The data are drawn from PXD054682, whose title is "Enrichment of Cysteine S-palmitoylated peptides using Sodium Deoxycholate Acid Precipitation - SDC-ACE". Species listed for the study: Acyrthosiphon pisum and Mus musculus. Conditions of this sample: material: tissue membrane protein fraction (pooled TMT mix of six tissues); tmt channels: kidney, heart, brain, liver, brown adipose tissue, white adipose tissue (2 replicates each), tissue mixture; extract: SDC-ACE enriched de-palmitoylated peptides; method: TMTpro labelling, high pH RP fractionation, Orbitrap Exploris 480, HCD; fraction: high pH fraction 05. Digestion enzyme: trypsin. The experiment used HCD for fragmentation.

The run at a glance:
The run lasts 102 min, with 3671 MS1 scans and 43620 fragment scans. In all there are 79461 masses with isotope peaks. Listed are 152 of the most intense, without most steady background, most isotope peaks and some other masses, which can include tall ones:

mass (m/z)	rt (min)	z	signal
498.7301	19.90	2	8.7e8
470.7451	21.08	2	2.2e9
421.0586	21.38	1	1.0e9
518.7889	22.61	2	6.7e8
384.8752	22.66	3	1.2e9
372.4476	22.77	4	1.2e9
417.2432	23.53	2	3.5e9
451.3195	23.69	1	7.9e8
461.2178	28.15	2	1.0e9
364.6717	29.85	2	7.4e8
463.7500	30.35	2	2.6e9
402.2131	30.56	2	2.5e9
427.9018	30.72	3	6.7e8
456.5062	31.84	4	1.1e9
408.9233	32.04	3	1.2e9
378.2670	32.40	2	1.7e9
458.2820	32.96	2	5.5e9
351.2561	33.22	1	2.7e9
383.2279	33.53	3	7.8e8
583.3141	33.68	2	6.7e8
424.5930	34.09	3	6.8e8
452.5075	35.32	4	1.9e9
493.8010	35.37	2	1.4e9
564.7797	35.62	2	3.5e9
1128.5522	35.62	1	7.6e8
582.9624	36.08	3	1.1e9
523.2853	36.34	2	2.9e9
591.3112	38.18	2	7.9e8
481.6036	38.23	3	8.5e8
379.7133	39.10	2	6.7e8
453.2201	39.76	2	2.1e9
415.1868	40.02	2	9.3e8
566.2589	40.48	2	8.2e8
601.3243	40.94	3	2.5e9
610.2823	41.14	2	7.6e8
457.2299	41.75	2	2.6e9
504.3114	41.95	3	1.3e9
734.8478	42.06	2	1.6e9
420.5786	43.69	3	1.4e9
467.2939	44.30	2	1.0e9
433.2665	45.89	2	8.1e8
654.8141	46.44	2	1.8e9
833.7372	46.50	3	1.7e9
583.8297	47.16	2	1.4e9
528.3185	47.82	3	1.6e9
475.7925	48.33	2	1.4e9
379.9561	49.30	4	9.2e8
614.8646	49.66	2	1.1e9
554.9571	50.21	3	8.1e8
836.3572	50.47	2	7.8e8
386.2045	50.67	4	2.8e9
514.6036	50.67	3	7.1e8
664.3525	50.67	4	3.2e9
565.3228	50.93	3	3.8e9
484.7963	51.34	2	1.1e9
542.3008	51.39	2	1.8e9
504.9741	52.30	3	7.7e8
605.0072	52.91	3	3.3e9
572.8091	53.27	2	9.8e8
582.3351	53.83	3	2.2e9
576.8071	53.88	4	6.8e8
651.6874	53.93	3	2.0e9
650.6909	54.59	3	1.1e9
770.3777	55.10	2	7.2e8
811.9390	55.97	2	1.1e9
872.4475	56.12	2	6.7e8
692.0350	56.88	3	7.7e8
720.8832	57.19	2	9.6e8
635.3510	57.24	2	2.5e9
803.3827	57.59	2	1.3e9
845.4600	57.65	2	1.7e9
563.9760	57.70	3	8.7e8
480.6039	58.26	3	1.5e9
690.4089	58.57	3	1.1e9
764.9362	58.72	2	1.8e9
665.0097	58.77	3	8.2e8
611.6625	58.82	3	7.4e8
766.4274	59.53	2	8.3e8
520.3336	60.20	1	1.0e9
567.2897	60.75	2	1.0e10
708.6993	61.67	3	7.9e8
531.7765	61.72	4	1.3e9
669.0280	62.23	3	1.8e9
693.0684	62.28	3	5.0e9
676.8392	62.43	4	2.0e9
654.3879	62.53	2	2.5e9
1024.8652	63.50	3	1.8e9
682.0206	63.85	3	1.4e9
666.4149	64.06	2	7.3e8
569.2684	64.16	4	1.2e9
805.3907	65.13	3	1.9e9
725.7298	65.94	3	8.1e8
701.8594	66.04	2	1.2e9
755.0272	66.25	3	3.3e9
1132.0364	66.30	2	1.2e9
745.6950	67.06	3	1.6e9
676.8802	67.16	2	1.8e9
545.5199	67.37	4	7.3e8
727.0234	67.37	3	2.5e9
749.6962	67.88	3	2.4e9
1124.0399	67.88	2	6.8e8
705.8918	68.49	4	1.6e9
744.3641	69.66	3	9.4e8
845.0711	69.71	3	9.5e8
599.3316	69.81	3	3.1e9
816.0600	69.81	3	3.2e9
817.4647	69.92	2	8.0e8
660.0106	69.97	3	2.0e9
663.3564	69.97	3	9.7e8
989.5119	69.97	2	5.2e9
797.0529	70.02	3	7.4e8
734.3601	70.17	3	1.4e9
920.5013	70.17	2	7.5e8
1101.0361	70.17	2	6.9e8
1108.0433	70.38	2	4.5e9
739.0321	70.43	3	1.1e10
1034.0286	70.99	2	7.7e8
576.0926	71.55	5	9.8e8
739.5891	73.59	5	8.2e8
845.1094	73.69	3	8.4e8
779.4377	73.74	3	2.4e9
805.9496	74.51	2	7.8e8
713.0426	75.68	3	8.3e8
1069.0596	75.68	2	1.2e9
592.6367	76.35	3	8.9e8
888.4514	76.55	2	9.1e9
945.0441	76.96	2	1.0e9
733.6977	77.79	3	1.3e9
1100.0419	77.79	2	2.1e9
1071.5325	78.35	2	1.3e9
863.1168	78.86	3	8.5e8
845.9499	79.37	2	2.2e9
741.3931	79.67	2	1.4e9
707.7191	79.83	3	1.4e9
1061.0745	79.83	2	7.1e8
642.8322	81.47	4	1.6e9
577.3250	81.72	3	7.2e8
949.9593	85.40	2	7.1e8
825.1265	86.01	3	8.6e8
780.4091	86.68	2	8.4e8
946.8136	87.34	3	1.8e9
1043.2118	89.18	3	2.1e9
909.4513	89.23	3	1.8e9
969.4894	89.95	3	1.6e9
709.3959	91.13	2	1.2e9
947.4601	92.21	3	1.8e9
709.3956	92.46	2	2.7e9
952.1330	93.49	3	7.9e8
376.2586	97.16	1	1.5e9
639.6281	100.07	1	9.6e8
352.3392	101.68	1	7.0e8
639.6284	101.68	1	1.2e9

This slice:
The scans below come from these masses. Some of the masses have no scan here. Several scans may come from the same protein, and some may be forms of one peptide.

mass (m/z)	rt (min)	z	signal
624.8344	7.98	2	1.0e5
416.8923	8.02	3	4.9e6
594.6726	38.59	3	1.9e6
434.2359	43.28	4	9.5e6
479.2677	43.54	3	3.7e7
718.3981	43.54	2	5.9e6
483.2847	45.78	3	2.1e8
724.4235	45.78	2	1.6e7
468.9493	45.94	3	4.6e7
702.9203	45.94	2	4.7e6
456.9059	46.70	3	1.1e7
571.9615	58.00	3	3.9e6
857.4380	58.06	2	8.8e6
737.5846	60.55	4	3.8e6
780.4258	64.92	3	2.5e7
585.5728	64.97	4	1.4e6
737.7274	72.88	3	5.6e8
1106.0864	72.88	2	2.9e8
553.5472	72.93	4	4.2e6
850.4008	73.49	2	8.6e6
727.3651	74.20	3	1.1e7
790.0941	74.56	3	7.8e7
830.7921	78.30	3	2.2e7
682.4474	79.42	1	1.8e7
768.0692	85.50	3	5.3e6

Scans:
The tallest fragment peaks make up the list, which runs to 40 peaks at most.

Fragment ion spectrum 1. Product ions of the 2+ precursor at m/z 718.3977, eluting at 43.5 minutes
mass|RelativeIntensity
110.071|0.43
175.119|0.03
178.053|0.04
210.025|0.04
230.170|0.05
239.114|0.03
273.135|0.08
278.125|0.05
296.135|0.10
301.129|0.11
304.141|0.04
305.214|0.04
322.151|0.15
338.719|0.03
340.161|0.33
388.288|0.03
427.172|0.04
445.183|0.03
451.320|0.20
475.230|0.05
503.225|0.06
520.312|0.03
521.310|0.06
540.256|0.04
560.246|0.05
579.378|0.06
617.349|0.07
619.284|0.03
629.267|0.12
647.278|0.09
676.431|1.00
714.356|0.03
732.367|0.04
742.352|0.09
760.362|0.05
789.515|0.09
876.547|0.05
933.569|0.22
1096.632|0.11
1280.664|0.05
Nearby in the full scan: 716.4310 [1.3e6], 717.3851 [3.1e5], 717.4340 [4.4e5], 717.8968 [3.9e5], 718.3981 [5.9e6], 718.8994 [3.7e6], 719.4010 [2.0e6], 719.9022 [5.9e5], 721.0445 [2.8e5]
Top hit: TTHYGSLPQK[TMTpro]
Confidence in the match: secure
Annotated peaks: 676.431 (y3) | 110.071 (imm H) | 340.161 (b3) | 933.569 (y6) | 451.320 (y1) | 322.151 (b3-H2O) | 629.267 (b6-H2O) | 1096.632 (y7) | 301.129 (int HY) | 789.515 (y4) | 647.278 (b6) | 742.352 (b7-H2O) | 273.135 (int HY-CO) | 617.349 (y8^2) | 579.378 (y2) | 503.225 (b4) | 475.230 (a4) | 876.547 (y5) | 560.246 (b5) | 760.362 (b7) | 732.367 (a7) | 305.214 (intact tag) | 445.183 (int HYGS) | 619.284 (a6) | 239.114 (int TH)

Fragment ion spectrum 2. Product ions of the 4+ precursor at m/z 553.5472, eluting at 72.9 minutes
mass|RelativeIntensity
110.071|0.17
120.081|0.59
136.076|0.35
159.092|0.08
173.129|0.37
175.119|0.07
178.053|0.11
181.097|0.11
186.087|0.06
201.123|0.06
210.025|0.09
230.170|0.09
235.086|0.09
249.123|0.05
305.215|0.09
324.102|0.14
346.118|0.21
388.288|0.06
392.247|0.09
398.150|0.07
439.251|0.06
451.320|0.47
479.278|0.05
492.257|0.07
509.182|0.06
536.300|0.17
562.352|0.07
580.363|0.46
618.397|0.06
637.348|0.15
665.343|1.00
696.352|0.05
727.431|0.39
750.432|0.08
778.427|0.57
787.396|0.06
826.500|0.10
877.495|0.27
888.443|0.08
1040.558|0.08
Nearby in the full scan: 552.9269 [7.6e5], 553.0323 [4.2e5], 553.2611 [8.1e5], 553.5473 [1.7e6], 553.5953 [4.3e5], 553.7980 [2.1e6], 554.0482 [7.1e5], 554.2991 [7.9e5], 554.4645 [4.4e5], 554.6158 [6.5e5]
Top hit: [TMTpro]-SSGEIVYC[Carbamidomethyl]GQVFEK[TMTpro]
Confidence in the match: secure
Annotated peaks: 665.343 (b4) | 120.081 (imm F) | 778.427 (b5) | 451.320 (y1) | 580.363 (y2) | 727.431 (y3) | 136.076 (imm Y) | 877.495 (b6) | 346.118 (int C[Carbamidomethyl]GQ) | 536.300 (b3) | 637.348 (a4) | 324.102 (int YC[Carbamidomethyl]) | 826.500 (y4) | 392.247 (b1) | 305.215 (intact tag) | 1040.558 (b7) | 750.432 (a5) | 562.352 (y2-H2O) | 186.087 (int GQ) | 509.182 (int YC[Carbamidomethyl]GQ) | 479.278 (b2)

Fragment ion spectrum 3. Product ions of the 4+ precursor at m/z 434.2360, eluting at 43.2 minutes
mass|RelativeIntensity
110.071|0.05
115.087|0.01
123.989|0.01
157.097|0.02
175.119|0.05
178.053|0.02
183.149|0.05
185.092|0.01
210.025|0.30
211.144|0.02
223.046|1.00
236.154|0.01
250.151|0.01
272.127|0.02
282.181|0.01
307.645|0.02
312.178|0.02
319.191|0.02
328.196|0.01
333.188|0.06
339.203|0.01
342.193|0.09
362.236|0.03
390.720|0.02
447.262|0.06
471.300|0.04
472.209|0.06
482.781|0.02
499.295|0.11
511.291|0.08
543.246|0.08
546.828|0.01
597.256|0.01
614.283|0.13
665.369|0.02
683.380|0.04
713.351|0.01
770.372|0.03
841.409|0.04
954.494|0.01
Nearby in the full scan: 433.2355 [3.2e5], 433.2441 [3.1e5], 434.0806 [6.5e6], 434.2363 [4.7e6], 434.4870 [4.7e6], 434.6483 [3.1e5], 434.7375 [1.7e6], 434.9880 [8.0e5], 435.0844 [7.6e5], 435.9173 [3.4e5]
Top hit: [TMTpro]-GHPSPLAGVAAC[Carbamidomethyl]HR
Confidence in the match: secure
Annotated peaks: 614.283 (y5) | 499.295 (b2) | 342.193 (b4^2) | 543.246 (y4) | 511.291 (b8^2) | 333.188 (b4-H2O^2) | 472.209 (y3) | 447.262 (b6^2) | 110.071 (imm H) | 183.149 (int PL-CO) | 175.119 (y1) | 683.380 (b4) | 841.409 (y8) | 471.300 (a2) | 770.372 (y7) | 362.236 (b1) | 482.781 (b7^2) | 312.178 (y2) | 157.097 (int GV) | 390.720 (b5^2) | 665.369 (b4-H2O) | 211.144 (int PL) | 272.127 (y4^2) | 307.645 (y5^2) | 339.203 (int PLAG) | 185.092 (int PS) | 282.181 (int PLA) | 250.151 (b2^2) | 954.494 (y9) | 713.351 (y6) | 597.256 (y5-NH3)

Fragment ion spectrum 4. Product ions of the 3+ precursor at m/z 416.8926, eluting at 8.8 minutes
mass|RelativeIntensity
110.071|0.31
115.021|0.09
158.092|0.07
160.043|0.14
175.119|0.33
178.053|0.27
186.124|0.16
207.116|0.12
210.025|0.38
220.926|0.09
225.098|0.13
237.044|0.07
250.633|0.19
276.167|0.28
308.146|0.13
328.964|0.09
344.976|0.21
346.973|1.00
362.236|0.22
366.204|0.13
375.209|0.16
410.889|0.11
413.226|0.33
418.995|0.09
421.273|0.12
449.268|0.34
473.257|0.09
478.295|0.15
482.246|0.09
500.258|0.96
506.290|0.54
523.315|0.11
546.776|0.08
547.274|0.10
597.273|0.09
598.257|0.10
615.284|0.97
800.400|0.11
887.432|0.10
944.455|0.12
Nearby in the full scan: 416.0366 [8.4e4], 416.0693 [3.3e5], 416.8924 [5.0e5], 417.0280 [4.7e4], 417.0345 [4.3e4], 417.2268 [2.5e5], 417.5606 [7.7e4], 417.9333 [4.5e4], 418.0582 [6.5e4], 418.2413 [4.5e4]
Top hit: GSGK[TMTpro]DSHTR
Confidence in the match: secure
Annotated peaks: 615.284 (y5) | 500.258 (y4) | 175.119 (y1) | 413.226 (y3) | 110.071 (imm H) | 276.167 (y2) | 250.633 (y4^2) | 375.209 (b5^2) | 225.098 (int SH) | 366.204 (b5-H2O^2) | 308.146 (y5^2) | 207.116 (y3^2) | 410.889 (parent-H2O^3) | 598.257 (y5-NH3) | 597.273 (y5-H2O) | 482.246 (y4-H2O) | 158.092 (y1-NH3)

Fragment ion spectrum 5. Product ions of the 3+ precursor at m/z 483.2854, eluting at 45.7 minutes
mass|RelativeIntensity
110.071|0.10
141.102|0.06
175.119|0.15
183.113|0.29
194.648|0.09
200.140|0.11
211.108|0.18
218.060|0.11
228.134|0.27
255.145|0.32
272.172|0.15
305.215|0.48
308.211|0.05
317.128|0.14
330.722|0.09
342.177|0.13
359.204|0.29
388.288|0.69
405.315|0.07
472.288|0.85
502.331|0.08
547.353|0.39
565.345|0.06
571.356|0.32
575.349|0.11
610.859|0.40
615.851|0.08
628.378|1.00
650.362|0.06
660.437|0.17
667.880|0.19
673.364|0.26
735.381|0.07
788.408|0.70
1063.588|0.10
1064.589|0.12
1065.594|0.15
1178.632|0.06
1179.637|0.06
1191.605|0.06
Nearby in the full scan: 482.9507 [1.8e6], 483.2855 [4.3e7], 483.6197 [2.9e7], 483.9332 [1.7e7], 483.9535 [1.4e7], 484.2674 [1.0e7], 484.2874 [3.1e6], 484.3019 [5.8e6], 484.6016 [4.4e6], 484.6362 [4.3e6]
Top hit: LNK[TMTpro]C[Carbamidomethyl]GVISPR
Confidence in the match: secure
Annotated peaks: 628.378 (y6) | 472.288 (y4) | 788.408 (y7) | 305.215 (intact tag) | 610.859 (y8^2) | 547.353 (int NK[TMTpro]) | 571.356 (y5) | 255.145 (y2-NH3) | 359.204 (y3) | 228.134 (b2) | 667.880 (y9^2) | 211.108 (b2-NH3) | 660.437 (b3) | 272.172 (y2) | 175.119 (y1) | 317.128 (int C[Carbamidomethyl]GV) | 342.177 (y3-NH3) | 218.060 (int C[Carbamidomethyl]G) | 200.140 (a2) | 330.722 (b3^2) | 650.362 (int K[TMTpro]C[Carbamidomethyl]G)

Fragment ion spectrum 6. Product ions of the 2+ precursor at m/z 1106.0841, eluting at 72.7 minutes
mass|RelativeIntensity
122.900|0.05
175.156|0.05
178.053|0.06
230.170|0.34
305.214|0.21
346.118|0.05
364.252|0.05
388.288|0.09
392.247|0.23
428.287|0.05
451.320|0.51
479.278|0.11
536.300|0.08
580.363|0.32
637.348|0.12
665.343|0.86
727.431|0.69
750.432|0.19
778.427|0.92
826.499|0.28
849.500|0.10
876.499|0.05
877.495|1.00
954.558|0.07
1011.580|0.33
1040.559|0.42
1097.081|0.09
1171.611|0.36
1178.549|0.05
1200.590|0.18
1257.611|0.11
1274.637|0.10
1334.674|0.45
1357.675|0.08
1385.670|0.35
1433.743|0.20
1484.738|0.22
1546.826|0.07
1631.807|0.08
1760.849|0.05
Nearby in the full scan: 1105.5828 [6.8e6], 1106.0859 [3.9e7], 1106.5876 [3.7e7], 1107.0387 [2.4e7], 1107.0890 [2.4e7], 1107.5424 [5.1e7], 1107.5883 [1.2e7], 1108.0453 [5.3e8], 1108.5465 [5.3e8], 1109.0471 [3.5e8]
The same neutral mass as scan 2, in a different charge state and at about the same time. The peaks in common include scan 2's b4, b5, b6, b7, y1, y2, y3 and y4.
Top hit: [TMTpro]-SSGEIVYC[Carbamidomethyl]GQVFEK[TMTpro]
Confidence in the match: secure
Annotated peaks: 877.495 (b6) | 778.427 (b5) | 665.343 (b4) | 727.431 (y3) | 451.320 (y1) | 1334.674 (y8) | 1040.559 (b7) | 1171.611 (y7) | 1385.670 (b10) | 1011.580 (y6) | 580.363 (y2) | 826.499 (y4) | 392.247 (b1) | 1484.738 (b11) | 305.214 (intact tag) | 1433.743 (y9) | 750.432 (a5) | 1200.590 (b8) | 637.348 (a4) | 1257.611 (b9) | 479.278 (b2) | 849.500 (a6) | 1097.081 (parent-H2O^2) | 536.300 (b3) | 1357.675 (a10) | 1631.807 (b12) | 1546.826 (y10) | 954.558 (y5) | 1760.849 (b13) | 346.118 (int C[Carbamidomethyl]GQ) | 364.252 (a1)

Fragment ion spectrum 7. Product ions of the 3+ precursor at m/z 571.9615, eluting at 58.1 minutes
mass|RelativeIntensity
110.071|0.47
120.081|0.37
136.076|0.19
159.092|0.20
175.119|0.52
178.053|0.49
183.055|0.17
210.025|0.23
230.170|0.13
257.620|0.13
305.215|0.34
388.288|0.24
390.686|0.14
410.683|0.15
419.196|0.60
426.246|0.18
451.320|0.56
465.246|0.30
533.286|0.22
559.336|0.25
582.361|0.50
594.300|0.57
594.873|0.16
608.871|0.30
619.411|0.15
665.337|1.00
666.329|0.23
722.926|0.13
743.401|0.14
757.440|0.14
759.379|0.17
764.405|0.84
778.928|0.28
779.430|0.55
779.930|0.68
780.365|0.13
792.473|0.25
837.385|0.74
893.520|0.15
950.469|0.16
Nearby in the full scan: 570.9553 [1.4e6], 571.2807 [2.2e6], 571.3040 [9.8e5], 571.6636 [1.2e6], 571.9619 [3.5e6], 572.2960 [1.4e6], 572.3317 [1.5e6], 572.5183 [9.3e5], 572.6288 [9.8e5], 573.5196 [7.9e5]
Top hit: [TMTpro]-C[Carbamidomethyl]SNNGLVAGFQSR
Confidence in the match: secure
Annotated peaks: 665.337 (y6) | 764.405 (y7) | 837.385 (b5) | 594.300 (y5) | 175.119 (y1) | 120.081 (imm F) | 305.215 (intact tag) | 465.246 (b1) | 950.469 (b6) | 780.365 (b4)

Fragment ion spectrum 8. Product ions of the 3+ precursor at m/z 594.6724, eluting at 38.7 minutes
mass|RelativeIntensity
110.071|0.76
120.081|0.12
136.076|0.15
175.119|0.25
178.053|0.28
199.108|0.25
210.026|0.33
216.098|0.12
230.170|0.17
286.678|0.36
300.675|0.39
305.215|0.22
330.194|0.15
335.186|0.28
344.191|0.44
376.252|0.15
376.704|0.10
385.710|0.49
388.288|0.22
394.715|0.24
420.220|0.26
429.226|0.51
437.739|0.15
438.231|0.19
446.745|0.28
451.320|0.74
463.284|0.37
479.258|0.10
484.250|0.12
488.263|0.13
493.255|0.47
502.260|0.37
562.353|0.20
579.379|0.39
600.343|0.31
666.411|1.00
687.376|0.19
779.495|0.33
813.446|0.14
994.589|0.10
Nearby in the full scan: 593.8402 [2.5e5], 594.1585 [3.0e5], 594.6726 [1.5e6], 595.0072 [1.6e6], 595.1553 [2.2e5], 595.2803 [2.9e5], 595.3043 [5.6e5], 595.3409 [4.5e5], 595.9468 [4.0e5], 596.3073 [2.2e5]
Top hit: [TMTpro]-ASHSTSQLSQK[TMTpro]
Confidence in the match: secure
Annotated peaks: 666.411 (y3) | 110.071 (imm H) | 451.320 (y1) | 429.226 (b6-H2O^2) | 385.710 (b5-H2O^2) | 493.255 (b7-H2O^2) | 344.191 (b4^2) | 300.675 (b3^2) | 579.379 (y2) | 463.284 (b2) | 502.260 (b7^2) | 779.495 (y4) | 600.343 (b3) | 335.186 (b4-H2O^2) | 394.715 (b5^2) | 305.215 (intact tag) | 562.353 (y2-NH3) | 438.231 (b6^2) | 687.376 (b4) | 376.252 (b1) | 216.098 (int SQ) | 994.589 (y6)

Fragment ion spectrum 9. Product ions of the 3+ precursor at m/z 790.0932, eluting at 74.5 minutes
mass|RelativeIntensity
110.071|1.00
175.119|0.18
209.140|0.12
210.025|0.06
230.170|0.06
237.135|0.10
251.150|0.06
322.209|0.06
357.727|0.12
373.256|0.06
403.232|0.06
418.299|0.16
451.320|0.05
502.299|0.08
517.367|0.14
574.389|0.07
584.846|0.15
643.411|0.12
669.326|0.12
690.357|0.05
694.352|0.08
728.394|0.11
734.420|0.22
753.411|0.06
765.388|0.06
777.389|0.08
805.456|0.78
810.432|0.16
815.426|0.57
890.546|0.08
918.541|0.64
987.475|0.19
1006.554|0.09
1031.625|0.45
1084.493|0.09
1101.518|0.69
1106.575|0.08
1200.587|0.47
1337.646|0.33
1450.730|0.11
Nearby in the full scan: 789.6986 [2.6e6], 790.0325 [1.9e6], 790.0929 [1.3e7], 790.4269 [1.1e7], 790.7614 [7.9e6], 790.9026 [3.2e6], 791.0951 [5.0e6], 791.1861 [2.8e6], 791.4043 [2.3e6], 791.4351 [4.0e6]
Top hit: [TMTpro]-LVGC[Carbamidomethyl]AIIHVNGDSPEEVVR
Confidence in the match: secure
Annotated peaks: 110.071 (imm H) | 805.456 (b5) | 1101.518 (y10) | 918.541 (b6) | 815.426 (y7) | 1200.587 (y11) | 1031.625 (b7) | 1337.646 (y12) | 734.420 (b4) | 987.475 (y9) | 175.119 (y1) | 418.299 (b1) | 584.846 (b8^2) | 517.367 (b2) | 669.326 (y12^2) | 209.140 (int HV-CO) | 728.394 (y6) | 1450.730 (y13) | 237.135 (int HV) | 1084.493 (y10-NH3) | 890.546 (a6) | 502.299 (y4) | 574.389 (b3) | 251.150 (int IH) | 373.256 (y3)

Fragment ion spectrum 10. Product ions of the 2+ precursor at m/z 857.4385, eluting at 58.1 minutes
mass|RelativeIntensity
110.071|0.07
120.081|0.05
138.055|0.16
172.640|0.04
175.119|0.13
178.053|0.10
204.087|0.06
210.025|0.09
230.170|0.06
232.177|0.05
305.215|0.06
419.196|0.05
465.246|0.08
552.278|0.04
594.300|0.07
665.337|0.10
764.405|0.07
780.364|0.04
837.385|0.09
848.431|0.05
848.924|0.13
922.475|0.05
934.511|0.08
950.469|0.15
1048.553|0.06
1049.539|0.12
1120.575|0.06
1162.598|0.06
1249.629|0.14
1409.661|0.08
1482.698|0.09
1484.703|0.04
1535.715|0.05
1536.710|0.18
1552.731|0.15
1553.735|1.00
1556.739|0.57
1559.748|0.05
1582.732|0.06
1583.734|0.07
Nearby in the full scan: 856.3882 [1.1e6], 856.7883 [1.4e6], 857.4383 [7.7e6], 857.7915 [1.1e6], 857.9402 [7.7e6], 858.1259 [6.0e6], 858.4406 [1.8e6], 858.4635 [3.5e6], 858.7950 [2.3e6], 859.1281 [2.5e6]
Same neutral mass as scan 7, at another charge and at about the same time. The peaks in common include that scan's b1, b4, b5, b6, y1, y5, y6 and y7.
Top hit: [TMTpro]-C[Carbamidomethyl]SNNGLVAGFQSR
Confidence in the match: secure
Annotated peaks: 950.469 (b6) | 1249.629 (y12) | 848.924 (parent-NH3^2) | 175.119 (y1) | 1049.539 (b7) | 665.337 (y6) | 837.385 (b5) | 465.246 (b1) | 934.511 (y9) | 764.405 (y7) | 594.300 (y5) | 1120.575 (b8) | 1048.553 (y10) | 1162.598 (y11) | 305.215 (intact tag) | 922.475 (a6) | 848.431 (parent-H2O^2) | 120.081 (imm F) | 780.364 (b4) | 552.278 (b2)

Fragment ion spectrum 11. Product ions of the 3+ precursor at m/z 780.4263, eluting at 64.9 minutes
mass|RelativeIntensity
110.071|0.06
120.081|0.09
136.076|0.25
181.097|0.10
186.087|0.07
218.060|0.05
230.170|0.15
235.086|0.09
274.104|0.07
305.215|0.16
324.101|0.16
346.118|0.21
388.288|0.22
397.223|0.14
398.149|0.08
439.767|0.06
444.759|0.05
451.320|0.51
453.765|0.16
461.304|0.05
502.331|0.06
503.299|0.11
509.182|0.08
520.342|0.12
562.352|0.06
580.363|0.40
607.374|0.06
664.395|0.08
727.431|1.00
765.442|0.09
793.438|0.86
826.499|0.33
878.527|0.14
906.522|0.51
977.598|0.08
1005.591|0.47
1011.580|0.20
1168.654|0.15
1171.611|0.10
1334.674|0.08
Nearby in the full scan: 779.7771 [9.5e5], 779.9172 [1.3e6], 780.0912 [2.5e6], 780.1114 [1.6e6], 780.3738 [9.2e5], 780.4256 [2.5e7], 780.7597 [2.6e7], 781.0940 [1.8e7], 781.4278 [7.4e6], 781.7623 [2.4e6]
Against scan 2, the neutral mass is about 128.10 Da heavier. Shared peaks include that scan's y1, y2, y3 and y4. Shifted by that mass: scan 2's b1 to 520.342 (b2 here), b2 to 607.374 (b3 here), b3 to 664.395 (b4 here), b4 to 793.438 (b5 here), b5 to 906.522 (b6 here).
Top hit: K[TMTpro]SSGEIVYC[Carbamidomethyl]GQVFEK[TMTpro]
Confidence in the match: probable
Annotated peaks: 727.431 (y3) | 793.438 (b5) | 451.320 (y1) | 906.522 (b6) | 1005.591 (b7) | 580.363 (y2) | 826.499 (y4) | 136.076 (imm Y) | 346.118 (int C[Carbamidomethyl]GQ) | 1011.580 (y6) | 305.215 (intact tag) | 453.765 (b6^2) | 324.101 (int YC[Carbamidomethyl]) | 1168.654 (b8) | 878.527 (a6) | 397.223 (b5^2) | 520.342 (b2) | 503.299 (b7^2) | 1171.611 (y7) | 765.442 (a5) | 120.081 (imm F) | 664.395 (b4) | 977.598 (a7) | 509.182 (int YC[Carbamidomethyl]GQ) | 1334.674 (y8) | 186.087 (int GQ) | 274.104 (int SGE) | 607.374 (b3) | 562.352 (y2-H2O) | 502.331 (b2-H2O) | 444.759 (b6-H2O^2) | 218.060 (int C[Carbamidomethyl]G)

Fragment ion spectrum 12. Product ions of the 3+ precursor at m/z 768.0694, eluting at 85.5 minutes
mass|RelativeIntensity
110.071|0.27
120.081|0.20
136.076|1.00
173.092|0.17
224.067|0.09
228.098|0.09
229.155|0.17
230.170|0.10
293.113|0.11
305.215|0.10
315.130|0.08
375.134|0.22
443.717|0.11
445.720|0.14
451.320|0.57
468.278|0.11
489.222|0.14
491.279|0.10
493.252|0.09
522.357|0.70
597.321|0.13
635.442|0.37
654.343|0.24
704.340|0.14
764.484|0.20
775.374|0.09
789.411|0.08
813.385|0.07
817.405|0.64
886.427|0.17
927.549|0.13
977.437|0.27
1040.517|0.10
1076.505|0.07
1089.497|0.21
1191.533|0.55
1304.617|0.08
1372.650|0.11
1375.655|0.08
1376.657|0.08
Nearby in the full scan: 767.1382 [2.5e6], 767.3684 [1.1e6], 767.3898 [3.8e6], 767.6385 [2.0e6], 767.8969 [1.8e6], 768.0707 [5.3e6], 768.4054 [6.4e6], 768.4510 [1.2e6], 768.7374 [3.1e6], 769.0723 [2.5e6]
Top hit: [TMTpro]-YEGYC[Carbamidomethyl]VDLAYEIAK[TMTpro]
Confidence in the match: secure
Annotated peaks: 136.076 (imm Y) | 522.357 (y2) | 817.405 (b4) | 451.320 (y1) | 1191.533 (b7) | 635.442 (y3) | 977.437 (b5) | 654.343 (b3) | 375.134 (int C[Carbamidomethyl]VD) | 764.484 (y4) | 597.321 (b2) | 927.549 (y5) | 293.113 (int YE) | 468.278 (b1) | 305.215 (intact tag) | 491.279 (y6-NH3^2) | 789.411 (a4) | 1304.617 (b8) | 1376.657 (b9 13C) | 1375.655 (b9) | 1076.505 (b6)

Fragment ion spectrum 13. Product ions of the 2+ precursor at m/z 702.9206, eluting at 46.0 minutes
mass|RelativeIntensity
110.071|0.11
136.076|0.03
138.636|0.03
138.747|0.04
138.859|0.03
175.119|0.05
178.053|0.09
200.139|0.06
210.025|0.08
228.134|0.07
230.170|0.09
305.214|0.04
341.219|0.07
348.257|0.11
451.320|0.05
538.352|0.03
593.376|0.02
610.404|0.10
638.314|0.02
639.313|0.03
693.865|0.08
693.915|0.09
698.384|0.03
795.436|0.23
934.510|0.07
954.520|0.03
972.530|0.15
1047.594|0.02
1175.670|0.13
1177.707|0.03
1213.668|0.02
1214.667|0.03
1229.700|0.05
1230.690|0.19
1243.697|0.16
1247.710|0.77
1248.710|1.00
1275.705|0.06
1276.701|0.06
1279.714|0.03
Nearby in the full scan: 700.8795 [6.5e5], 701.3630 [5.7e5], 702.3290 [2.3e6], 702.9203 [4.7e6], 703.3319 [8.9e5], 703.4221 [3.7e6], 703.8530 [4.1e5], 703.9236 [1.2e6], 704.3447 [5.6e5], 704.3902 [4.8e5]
Top hit: QVLIRPC[Carbamidomethyl]SK[TMTpro]
Confidence in the match: secure
Annotated peaks: 795.436 (y4) | 610.404 (b5) | 693.915 (parent-H2O^2) | 228.134 (b2) | 934.510 (y5-NH3) | 341.219 (b3) | 200.139 (a2) | 451.320 (y1) | 305.214 (intact tag) | 1177.707 (y7) | 954.520 (b8) | 538.352 (y2) | 698.384 (y3) | 1047.594 (y6-NH3) | 593.376 (b5-NH3)

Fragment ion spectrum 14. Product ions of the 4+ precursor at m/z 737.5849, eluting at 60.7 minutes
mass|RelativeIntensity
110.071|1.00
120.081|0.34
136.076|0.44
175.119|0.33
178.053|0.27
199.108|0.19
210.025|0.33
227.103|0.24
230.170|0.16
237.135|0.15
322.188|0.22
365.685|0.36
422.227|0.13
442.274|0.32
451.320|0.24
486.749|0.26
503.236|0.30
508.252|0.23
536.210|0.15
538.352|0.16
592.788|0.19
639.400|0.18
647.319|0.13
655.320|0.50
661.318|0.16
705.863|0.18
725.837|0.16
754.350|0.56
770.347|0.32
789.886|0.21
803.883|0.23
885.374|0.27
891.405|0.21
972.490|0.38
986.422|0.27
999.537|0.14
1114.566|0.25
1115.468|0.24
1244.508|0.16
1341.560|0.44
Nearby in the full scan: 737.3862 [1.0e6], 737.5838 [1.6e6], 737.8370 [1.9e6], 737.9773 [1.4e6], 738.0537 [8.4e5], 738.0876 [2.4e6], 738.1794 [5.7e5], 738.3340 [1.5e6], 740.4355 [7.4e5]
Top hit: [TMTpro]-HC[Carbamidomethyl]QLEPDHEGVPEETDDFGEFR
Confidence in the match: secure
Annotated peaks: 110.071 (imm H) | 754.350 (b10^2) | 655.320 (y5) | 1341.560 (y11) | 972.490 (b5) | 365.685 (b3^2) | 120.081 (imm F) | 175.119 (y1) | 442.274 (b1) | 770.347 (y6) | 503.236 (b10^3) | 885.374 (y7) | 986.422 (y8) | 486.749 (b5^2) | 1115.468 (y9) | 227.103 (int EP) | 803.883 (b11^2) | 508.252 (y4) | 322.188 (y2) | 199.108 (int EP-CO) | 592.788 (b7^2) | 661.318 (b8^2) | 1244.508 (y10) | 725.837 (b9^2) | 536.210 (int PDHEG) | 422.227 (b4^2)

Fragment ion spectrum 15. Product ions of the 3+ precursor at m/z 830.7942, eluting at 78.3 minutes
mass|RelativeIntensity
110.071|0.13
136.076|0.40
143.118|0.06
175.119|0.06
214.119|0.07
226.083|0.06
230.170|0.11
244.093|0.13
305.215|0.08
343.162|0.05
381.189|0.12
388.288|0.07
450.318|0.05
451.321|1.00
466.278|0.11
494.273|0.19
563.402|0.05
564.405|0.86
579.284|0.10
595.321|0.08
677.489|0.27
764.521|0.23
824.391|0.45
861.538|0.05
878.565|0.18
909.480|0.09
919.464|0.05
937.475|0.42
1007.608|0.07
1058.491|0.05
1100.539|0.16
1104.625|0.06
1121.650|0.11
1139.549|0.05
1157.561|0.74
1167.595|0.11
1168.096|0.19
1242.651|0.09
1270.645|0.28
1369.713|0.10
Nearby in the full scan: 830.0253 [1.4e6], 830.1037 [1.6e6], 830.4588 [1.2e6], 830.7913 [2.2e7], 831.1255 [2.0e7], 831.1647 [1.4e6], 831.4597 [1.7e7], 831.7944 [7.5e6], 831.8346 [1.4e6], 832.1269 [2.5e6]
Top hit: VGSHITGGDIYGIVNENSLIK[TMTpro]
Confidence in the match: secure
Annotated peaks: 451.321 (y1) | 564.405 (y2) | 1157.561 (b12) | 824.391 (b9) | 937.475 (b10) | 136.076 (imm Y) | 1270.645 (b13) | 677.489 (y3) | 764.521 (y4) | 494.273 (b5) | 878.565 (y5) | 1100.539 (b11) | 244.093 (int NE) | 110.071 (imm H) | 381.189 (b4) | 1121.650 (y7) | 466.278 (a5) | 1369.713 (b14) | 579.284 (b12^2) | 1242.651 (a13) | 909.480 (a10) | 595.321 (b6) | 305.215 (intact tag) | 214.119 (int VN) | 1007.608 (y6) | 226.083 (int NE-H2O) | 1104.625 (y7-NH3) | 861.538 (y5-NH3) | 1139.549 (b12-H2O) | 919.464 (b10-H2O) | 343.162 (int VNE)

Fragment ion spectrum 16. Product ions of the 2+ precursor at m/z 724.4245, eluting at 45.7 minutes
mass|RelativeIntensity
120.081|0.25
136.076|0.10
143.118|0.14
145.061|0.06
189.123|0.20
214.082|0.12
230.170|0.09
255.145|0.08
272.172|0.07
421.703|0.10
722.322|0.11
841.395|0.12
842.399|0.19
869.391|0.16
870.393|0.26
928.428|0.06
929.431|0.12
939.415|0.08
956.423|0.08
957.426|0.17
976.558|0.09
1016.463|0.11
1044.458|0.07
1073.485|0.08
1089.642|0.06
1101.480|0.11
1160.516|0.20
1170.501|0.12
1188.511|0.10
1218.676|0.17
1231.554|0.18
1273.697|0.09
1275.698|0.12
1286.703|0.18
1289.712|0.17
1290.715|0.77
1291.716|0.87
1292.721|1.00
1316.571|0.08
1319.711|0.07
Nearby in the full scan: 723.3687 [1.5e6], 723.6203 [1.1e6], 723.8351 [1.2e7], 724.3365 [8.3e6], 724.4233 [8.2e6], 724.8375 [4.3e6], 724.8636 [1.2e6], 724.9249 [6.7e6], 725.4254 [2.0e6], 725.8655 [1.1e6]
Top hit: LNK[TMTpro]C[Carbamidomethyl]GVISPR
Confidence in the match: favoured
Annotated peaks: 976.558 (b6) | 255.145 (y2-NH3) | 272.172 (y2) | 1089.642 (b7)

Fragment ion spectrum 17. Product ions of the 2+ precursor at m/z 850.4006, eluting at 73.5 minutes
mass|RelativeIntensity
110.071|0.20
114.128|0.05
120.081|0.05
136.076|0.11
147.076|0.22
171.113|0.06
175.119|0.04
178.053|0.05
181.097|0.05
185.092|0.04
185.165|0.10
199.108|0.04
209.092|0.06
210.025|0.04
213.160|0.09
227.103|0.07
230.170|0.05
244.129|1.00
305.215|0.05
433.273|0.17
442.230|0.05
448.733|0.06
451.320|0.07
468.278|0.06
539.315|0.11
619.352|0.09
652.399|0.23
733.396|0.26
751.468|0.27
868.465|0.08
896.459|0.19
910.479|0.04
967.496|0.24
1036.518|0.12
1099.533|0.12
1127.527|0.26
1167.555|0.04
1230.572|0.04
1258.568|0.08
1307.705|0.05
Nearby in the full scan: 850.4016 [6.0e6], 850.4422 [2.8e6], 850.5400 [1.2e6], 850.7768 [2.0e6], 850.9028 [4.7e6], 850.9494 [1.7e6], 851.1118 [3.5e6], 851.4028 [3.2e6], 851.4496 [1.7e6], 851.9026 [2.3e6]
Top hit: [TMTpro]-QWNYAC[Carbamidomethyl]MPTPQ
Confidence in the match: secure
Annotated peaks: 244.129 (y2) | 733.396 (b3) | 1127.527 (b6) | 967.496 (b5) | 147.076 (y1) | 896.459 (b4) | 433.273 (b1) | 1099.533 (a6) | 136.076 (imm Y) | 619.352 (b2) | 1258.568 (b7) | 868.465 (a4) | 227.103 (y2-NH3) | 171.113 (int PT-CO) | 305.215 (intact tag) | 181.097 (int PT-H2O) | 442.230 (y4) | 1230.572 (a7) | 199.108 (int PT)

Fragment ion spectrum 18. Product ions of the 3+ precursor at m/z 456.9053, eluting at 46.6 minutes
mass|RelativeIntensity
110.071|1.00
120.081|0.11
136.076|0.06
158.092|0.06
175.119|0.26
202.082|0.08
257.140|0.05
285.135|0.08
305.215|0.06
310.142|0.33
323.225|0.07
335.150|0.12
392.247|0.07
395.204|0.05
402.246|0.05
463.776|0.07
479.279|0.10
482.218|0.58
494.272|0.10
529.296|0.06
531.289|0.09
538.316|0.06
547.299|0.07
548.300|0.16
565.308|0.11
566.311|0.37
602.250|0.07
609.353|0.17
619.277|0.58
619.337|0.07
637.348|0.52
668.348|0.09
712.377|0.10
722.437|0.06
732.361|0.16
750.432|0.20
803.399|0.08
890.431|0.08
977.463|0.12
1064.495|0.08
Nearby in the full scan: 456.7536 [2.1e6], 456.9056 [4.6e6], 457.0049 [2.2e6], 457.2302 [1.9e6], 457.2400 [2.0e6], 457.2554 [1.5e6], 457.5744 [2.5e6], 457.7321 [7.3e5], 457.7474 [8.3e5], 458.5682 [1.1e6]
Top hit: [TMTpro]-SSSALHFC[Carbamidomethyl]R
Confidence in the match: secure
Annotated peaks: 110.071 (imm H) | 619.277 (y4) | 482.218 (y3) | 637.348 (b4) | 566.311 (b3) | 310.142 (y4^2) | 175.119 (y1) | 750.432 (b5) | 609.353 (a4) | 732.361 (y5) | 548.300 (b3-H2O) | 977.463 (y8) | 335.150 (y2) | 120.081 (imm F) | 479.279 (b2) | 285.135 (int HF) | 803.399 (y6) | 890.431 (y7) | 602.250 (y4-NH3) | 392.247 (b1) | 619.337 (b4-H2O) | 305.215 (intact tag) | 538.316 (a3) | 158.092 (y1-NH3) | 722.437 (a5) | 257.140 (int HF-CO)

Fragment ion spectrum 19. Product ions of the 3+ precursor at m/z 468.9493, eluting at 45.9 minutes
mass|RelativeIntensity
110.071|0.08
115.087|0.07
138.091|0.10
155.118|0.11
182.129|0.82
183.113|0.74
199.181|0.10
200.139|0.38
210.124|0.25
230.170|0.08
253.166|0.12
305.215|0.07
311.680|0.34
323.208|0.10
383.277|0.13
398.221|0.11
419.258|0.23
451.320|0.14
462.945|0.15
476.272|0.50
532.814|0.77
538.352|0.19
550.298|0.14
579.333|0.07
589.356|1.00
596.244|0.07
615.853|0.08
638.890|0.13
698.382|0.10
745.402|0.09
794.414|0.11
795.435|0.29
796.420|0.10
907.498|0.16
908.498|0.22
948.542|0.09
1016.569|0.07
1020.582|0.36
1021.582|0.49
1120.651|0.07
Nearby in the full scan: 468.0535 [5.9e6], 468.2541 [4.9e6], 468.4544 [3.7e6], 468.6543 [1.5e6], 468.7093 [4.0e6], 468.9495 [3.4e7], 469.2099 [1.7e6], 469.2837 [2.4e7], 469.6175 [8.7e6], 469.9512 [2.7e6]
Same neutral mass as scan 13, at another charge and at about the same time. Shared peaks include scan 13's y1, y2, y3 and y4.
Top hit: QVLIRPC[Carbamidomethyl]SK[TMTpro]
Confidence in the match: secure
Annotated peaks: 589.356 (y7^2) | 532.814 (y6^2) | 476.272 (y5^2) | 200.139 (a2) | 795.435 (y4) | 210.124 (b2-H2O) | 538.352 (y2) | 462.945 (parent-H2O^3) | 451.320 (y1) | 383.277 (int LIR) | 638.890 (y8^2) | 398.221 (y4^2) | 323.208 (b3-H2O) | 698.382 (y3) | 305.215 (intact tag)

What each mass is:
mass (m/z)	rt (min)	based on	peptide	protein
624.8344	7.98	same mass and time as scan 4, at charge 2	GSGK[TMTpro]DSHTR	Mbp
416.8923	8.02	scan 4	GSGK[TMTpro]DSHTR	Mbp
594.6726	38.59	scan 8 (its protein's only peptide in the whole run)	[TMTpro]-ASHSTSQLSQK[TMTpro]	Wdr37 (rests on one peptide)
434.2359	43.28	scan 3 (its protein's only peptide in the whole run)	[TMTpro]-GHPSPLAGVAAC[Carbamidomethyl]HR	Slc4a3 (rests on one peptide)
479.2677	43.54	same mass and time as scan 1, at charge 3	TTHYGSLPQK[TMTpro]	Mbp
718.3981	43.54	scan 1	TTHYGSLPQK[TMTpro]	Mbp
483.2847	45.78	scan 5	LNK[TMTpro]C[Carbamidomethyl]GVISPR	Rps15a
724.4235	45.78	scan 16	LNK[TMTpro]C[Carbamidomethyl]GVISPR (uncertain)	Rps15a, if the peptide is right
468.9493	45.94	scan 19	QVLIRPC[Carbamidomethyl]SK[TMTpro]	Rps15a
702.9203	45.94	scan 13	QVLIRPC[Carbamidomethyl]SK[TMTpro]	Rps15a
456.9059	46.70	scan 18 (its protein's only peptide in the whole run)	[TMTpro]-SSSALHFC[Carbamidomethyl]R	Mmab (rests on one peptide)
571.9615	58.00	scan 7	[TMTpro]-C[Carbamidomethyl]SNNGLVAGFQSR	Dpt
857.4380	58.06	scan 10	[TMTpro]-C[Carbamidomethyl]SNNGLVAGFQSR	Dpt
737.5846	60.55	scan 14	[TMTpro]-HC[Carbamidomethyl]QLEPDHEGVPEETDDFGEFR	Tnpo3
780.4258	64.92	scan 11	K[TMTpro]SSGEIVYC[Carbamidomethyl]GQVFEK[TMTpro]	Rpl18a
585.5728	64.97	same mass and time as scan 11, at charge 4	K[TMTpro]SSGEIVYC[Carbamidomethyl]GQVFEK[TMTpro]	Rpl18a
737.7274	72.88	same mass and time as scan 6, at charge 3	[TMTpro]-SSGEIVYC[Carbamidomethyl]GQVFEK[TMTpro]	Rpl18a
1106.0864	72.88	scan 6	[TMTpro]-SSGEIVYC[Carbamidomethyl]GQVFEK[TMTpro]	Rpl18a
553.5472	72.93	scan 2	[TMTpro]-SSGEIVYC[Carbamidomethyl]GQVFEK[TMTpro]	Rpl18a
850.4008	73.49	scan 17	[TMTpro]-QWNYAC[Carbamidomethyl]MPTPQ	Dpt
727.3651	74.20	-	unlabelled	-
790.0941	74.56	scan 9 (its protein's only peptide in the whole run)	[TMTpro]-LVGC[Carbamidomethyl]AIIHVNGDSPEEVVR	Dhtkd1 (rests on one peptide)
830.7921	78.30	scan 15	VGSHITGGDIYGIVNENSLIK[TMTpro]	Atp6v1a
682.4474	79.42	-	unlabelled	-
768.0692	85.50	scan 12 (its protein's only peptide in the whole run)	[TMTpro]-YEGYC[Carbamidomethyl]VDLAYEIAK[TMTpro]	Gria3 (rests on one peptide)

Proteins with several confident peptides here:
- Scans 1 and 4: 2 peptides of Myelin basic protein (Mbp, P04370). These scans cover residues 187-205 of its 250 residues.
- Scans 2, 6 and 11: 2 peptides of Large ribosomal subunit protein eL20 (Rpl18a, P62717). These scans cover residues 56-70 of its 176 residues.
- Scans 5, 13 and 19: 2 peptides of Small ribosomal subunit protein uS8 (Rps15a, P62245). These scans cover residues 24-32 and 69-78 of its 130 residues. Scan 16 may belong here too.
- Scans 7, 10 and 17: 2 peptides of Dermatopontin (Dpt, Q9QZZ6). These scans cover residues 72-82 and 106-118 of its 201 residues.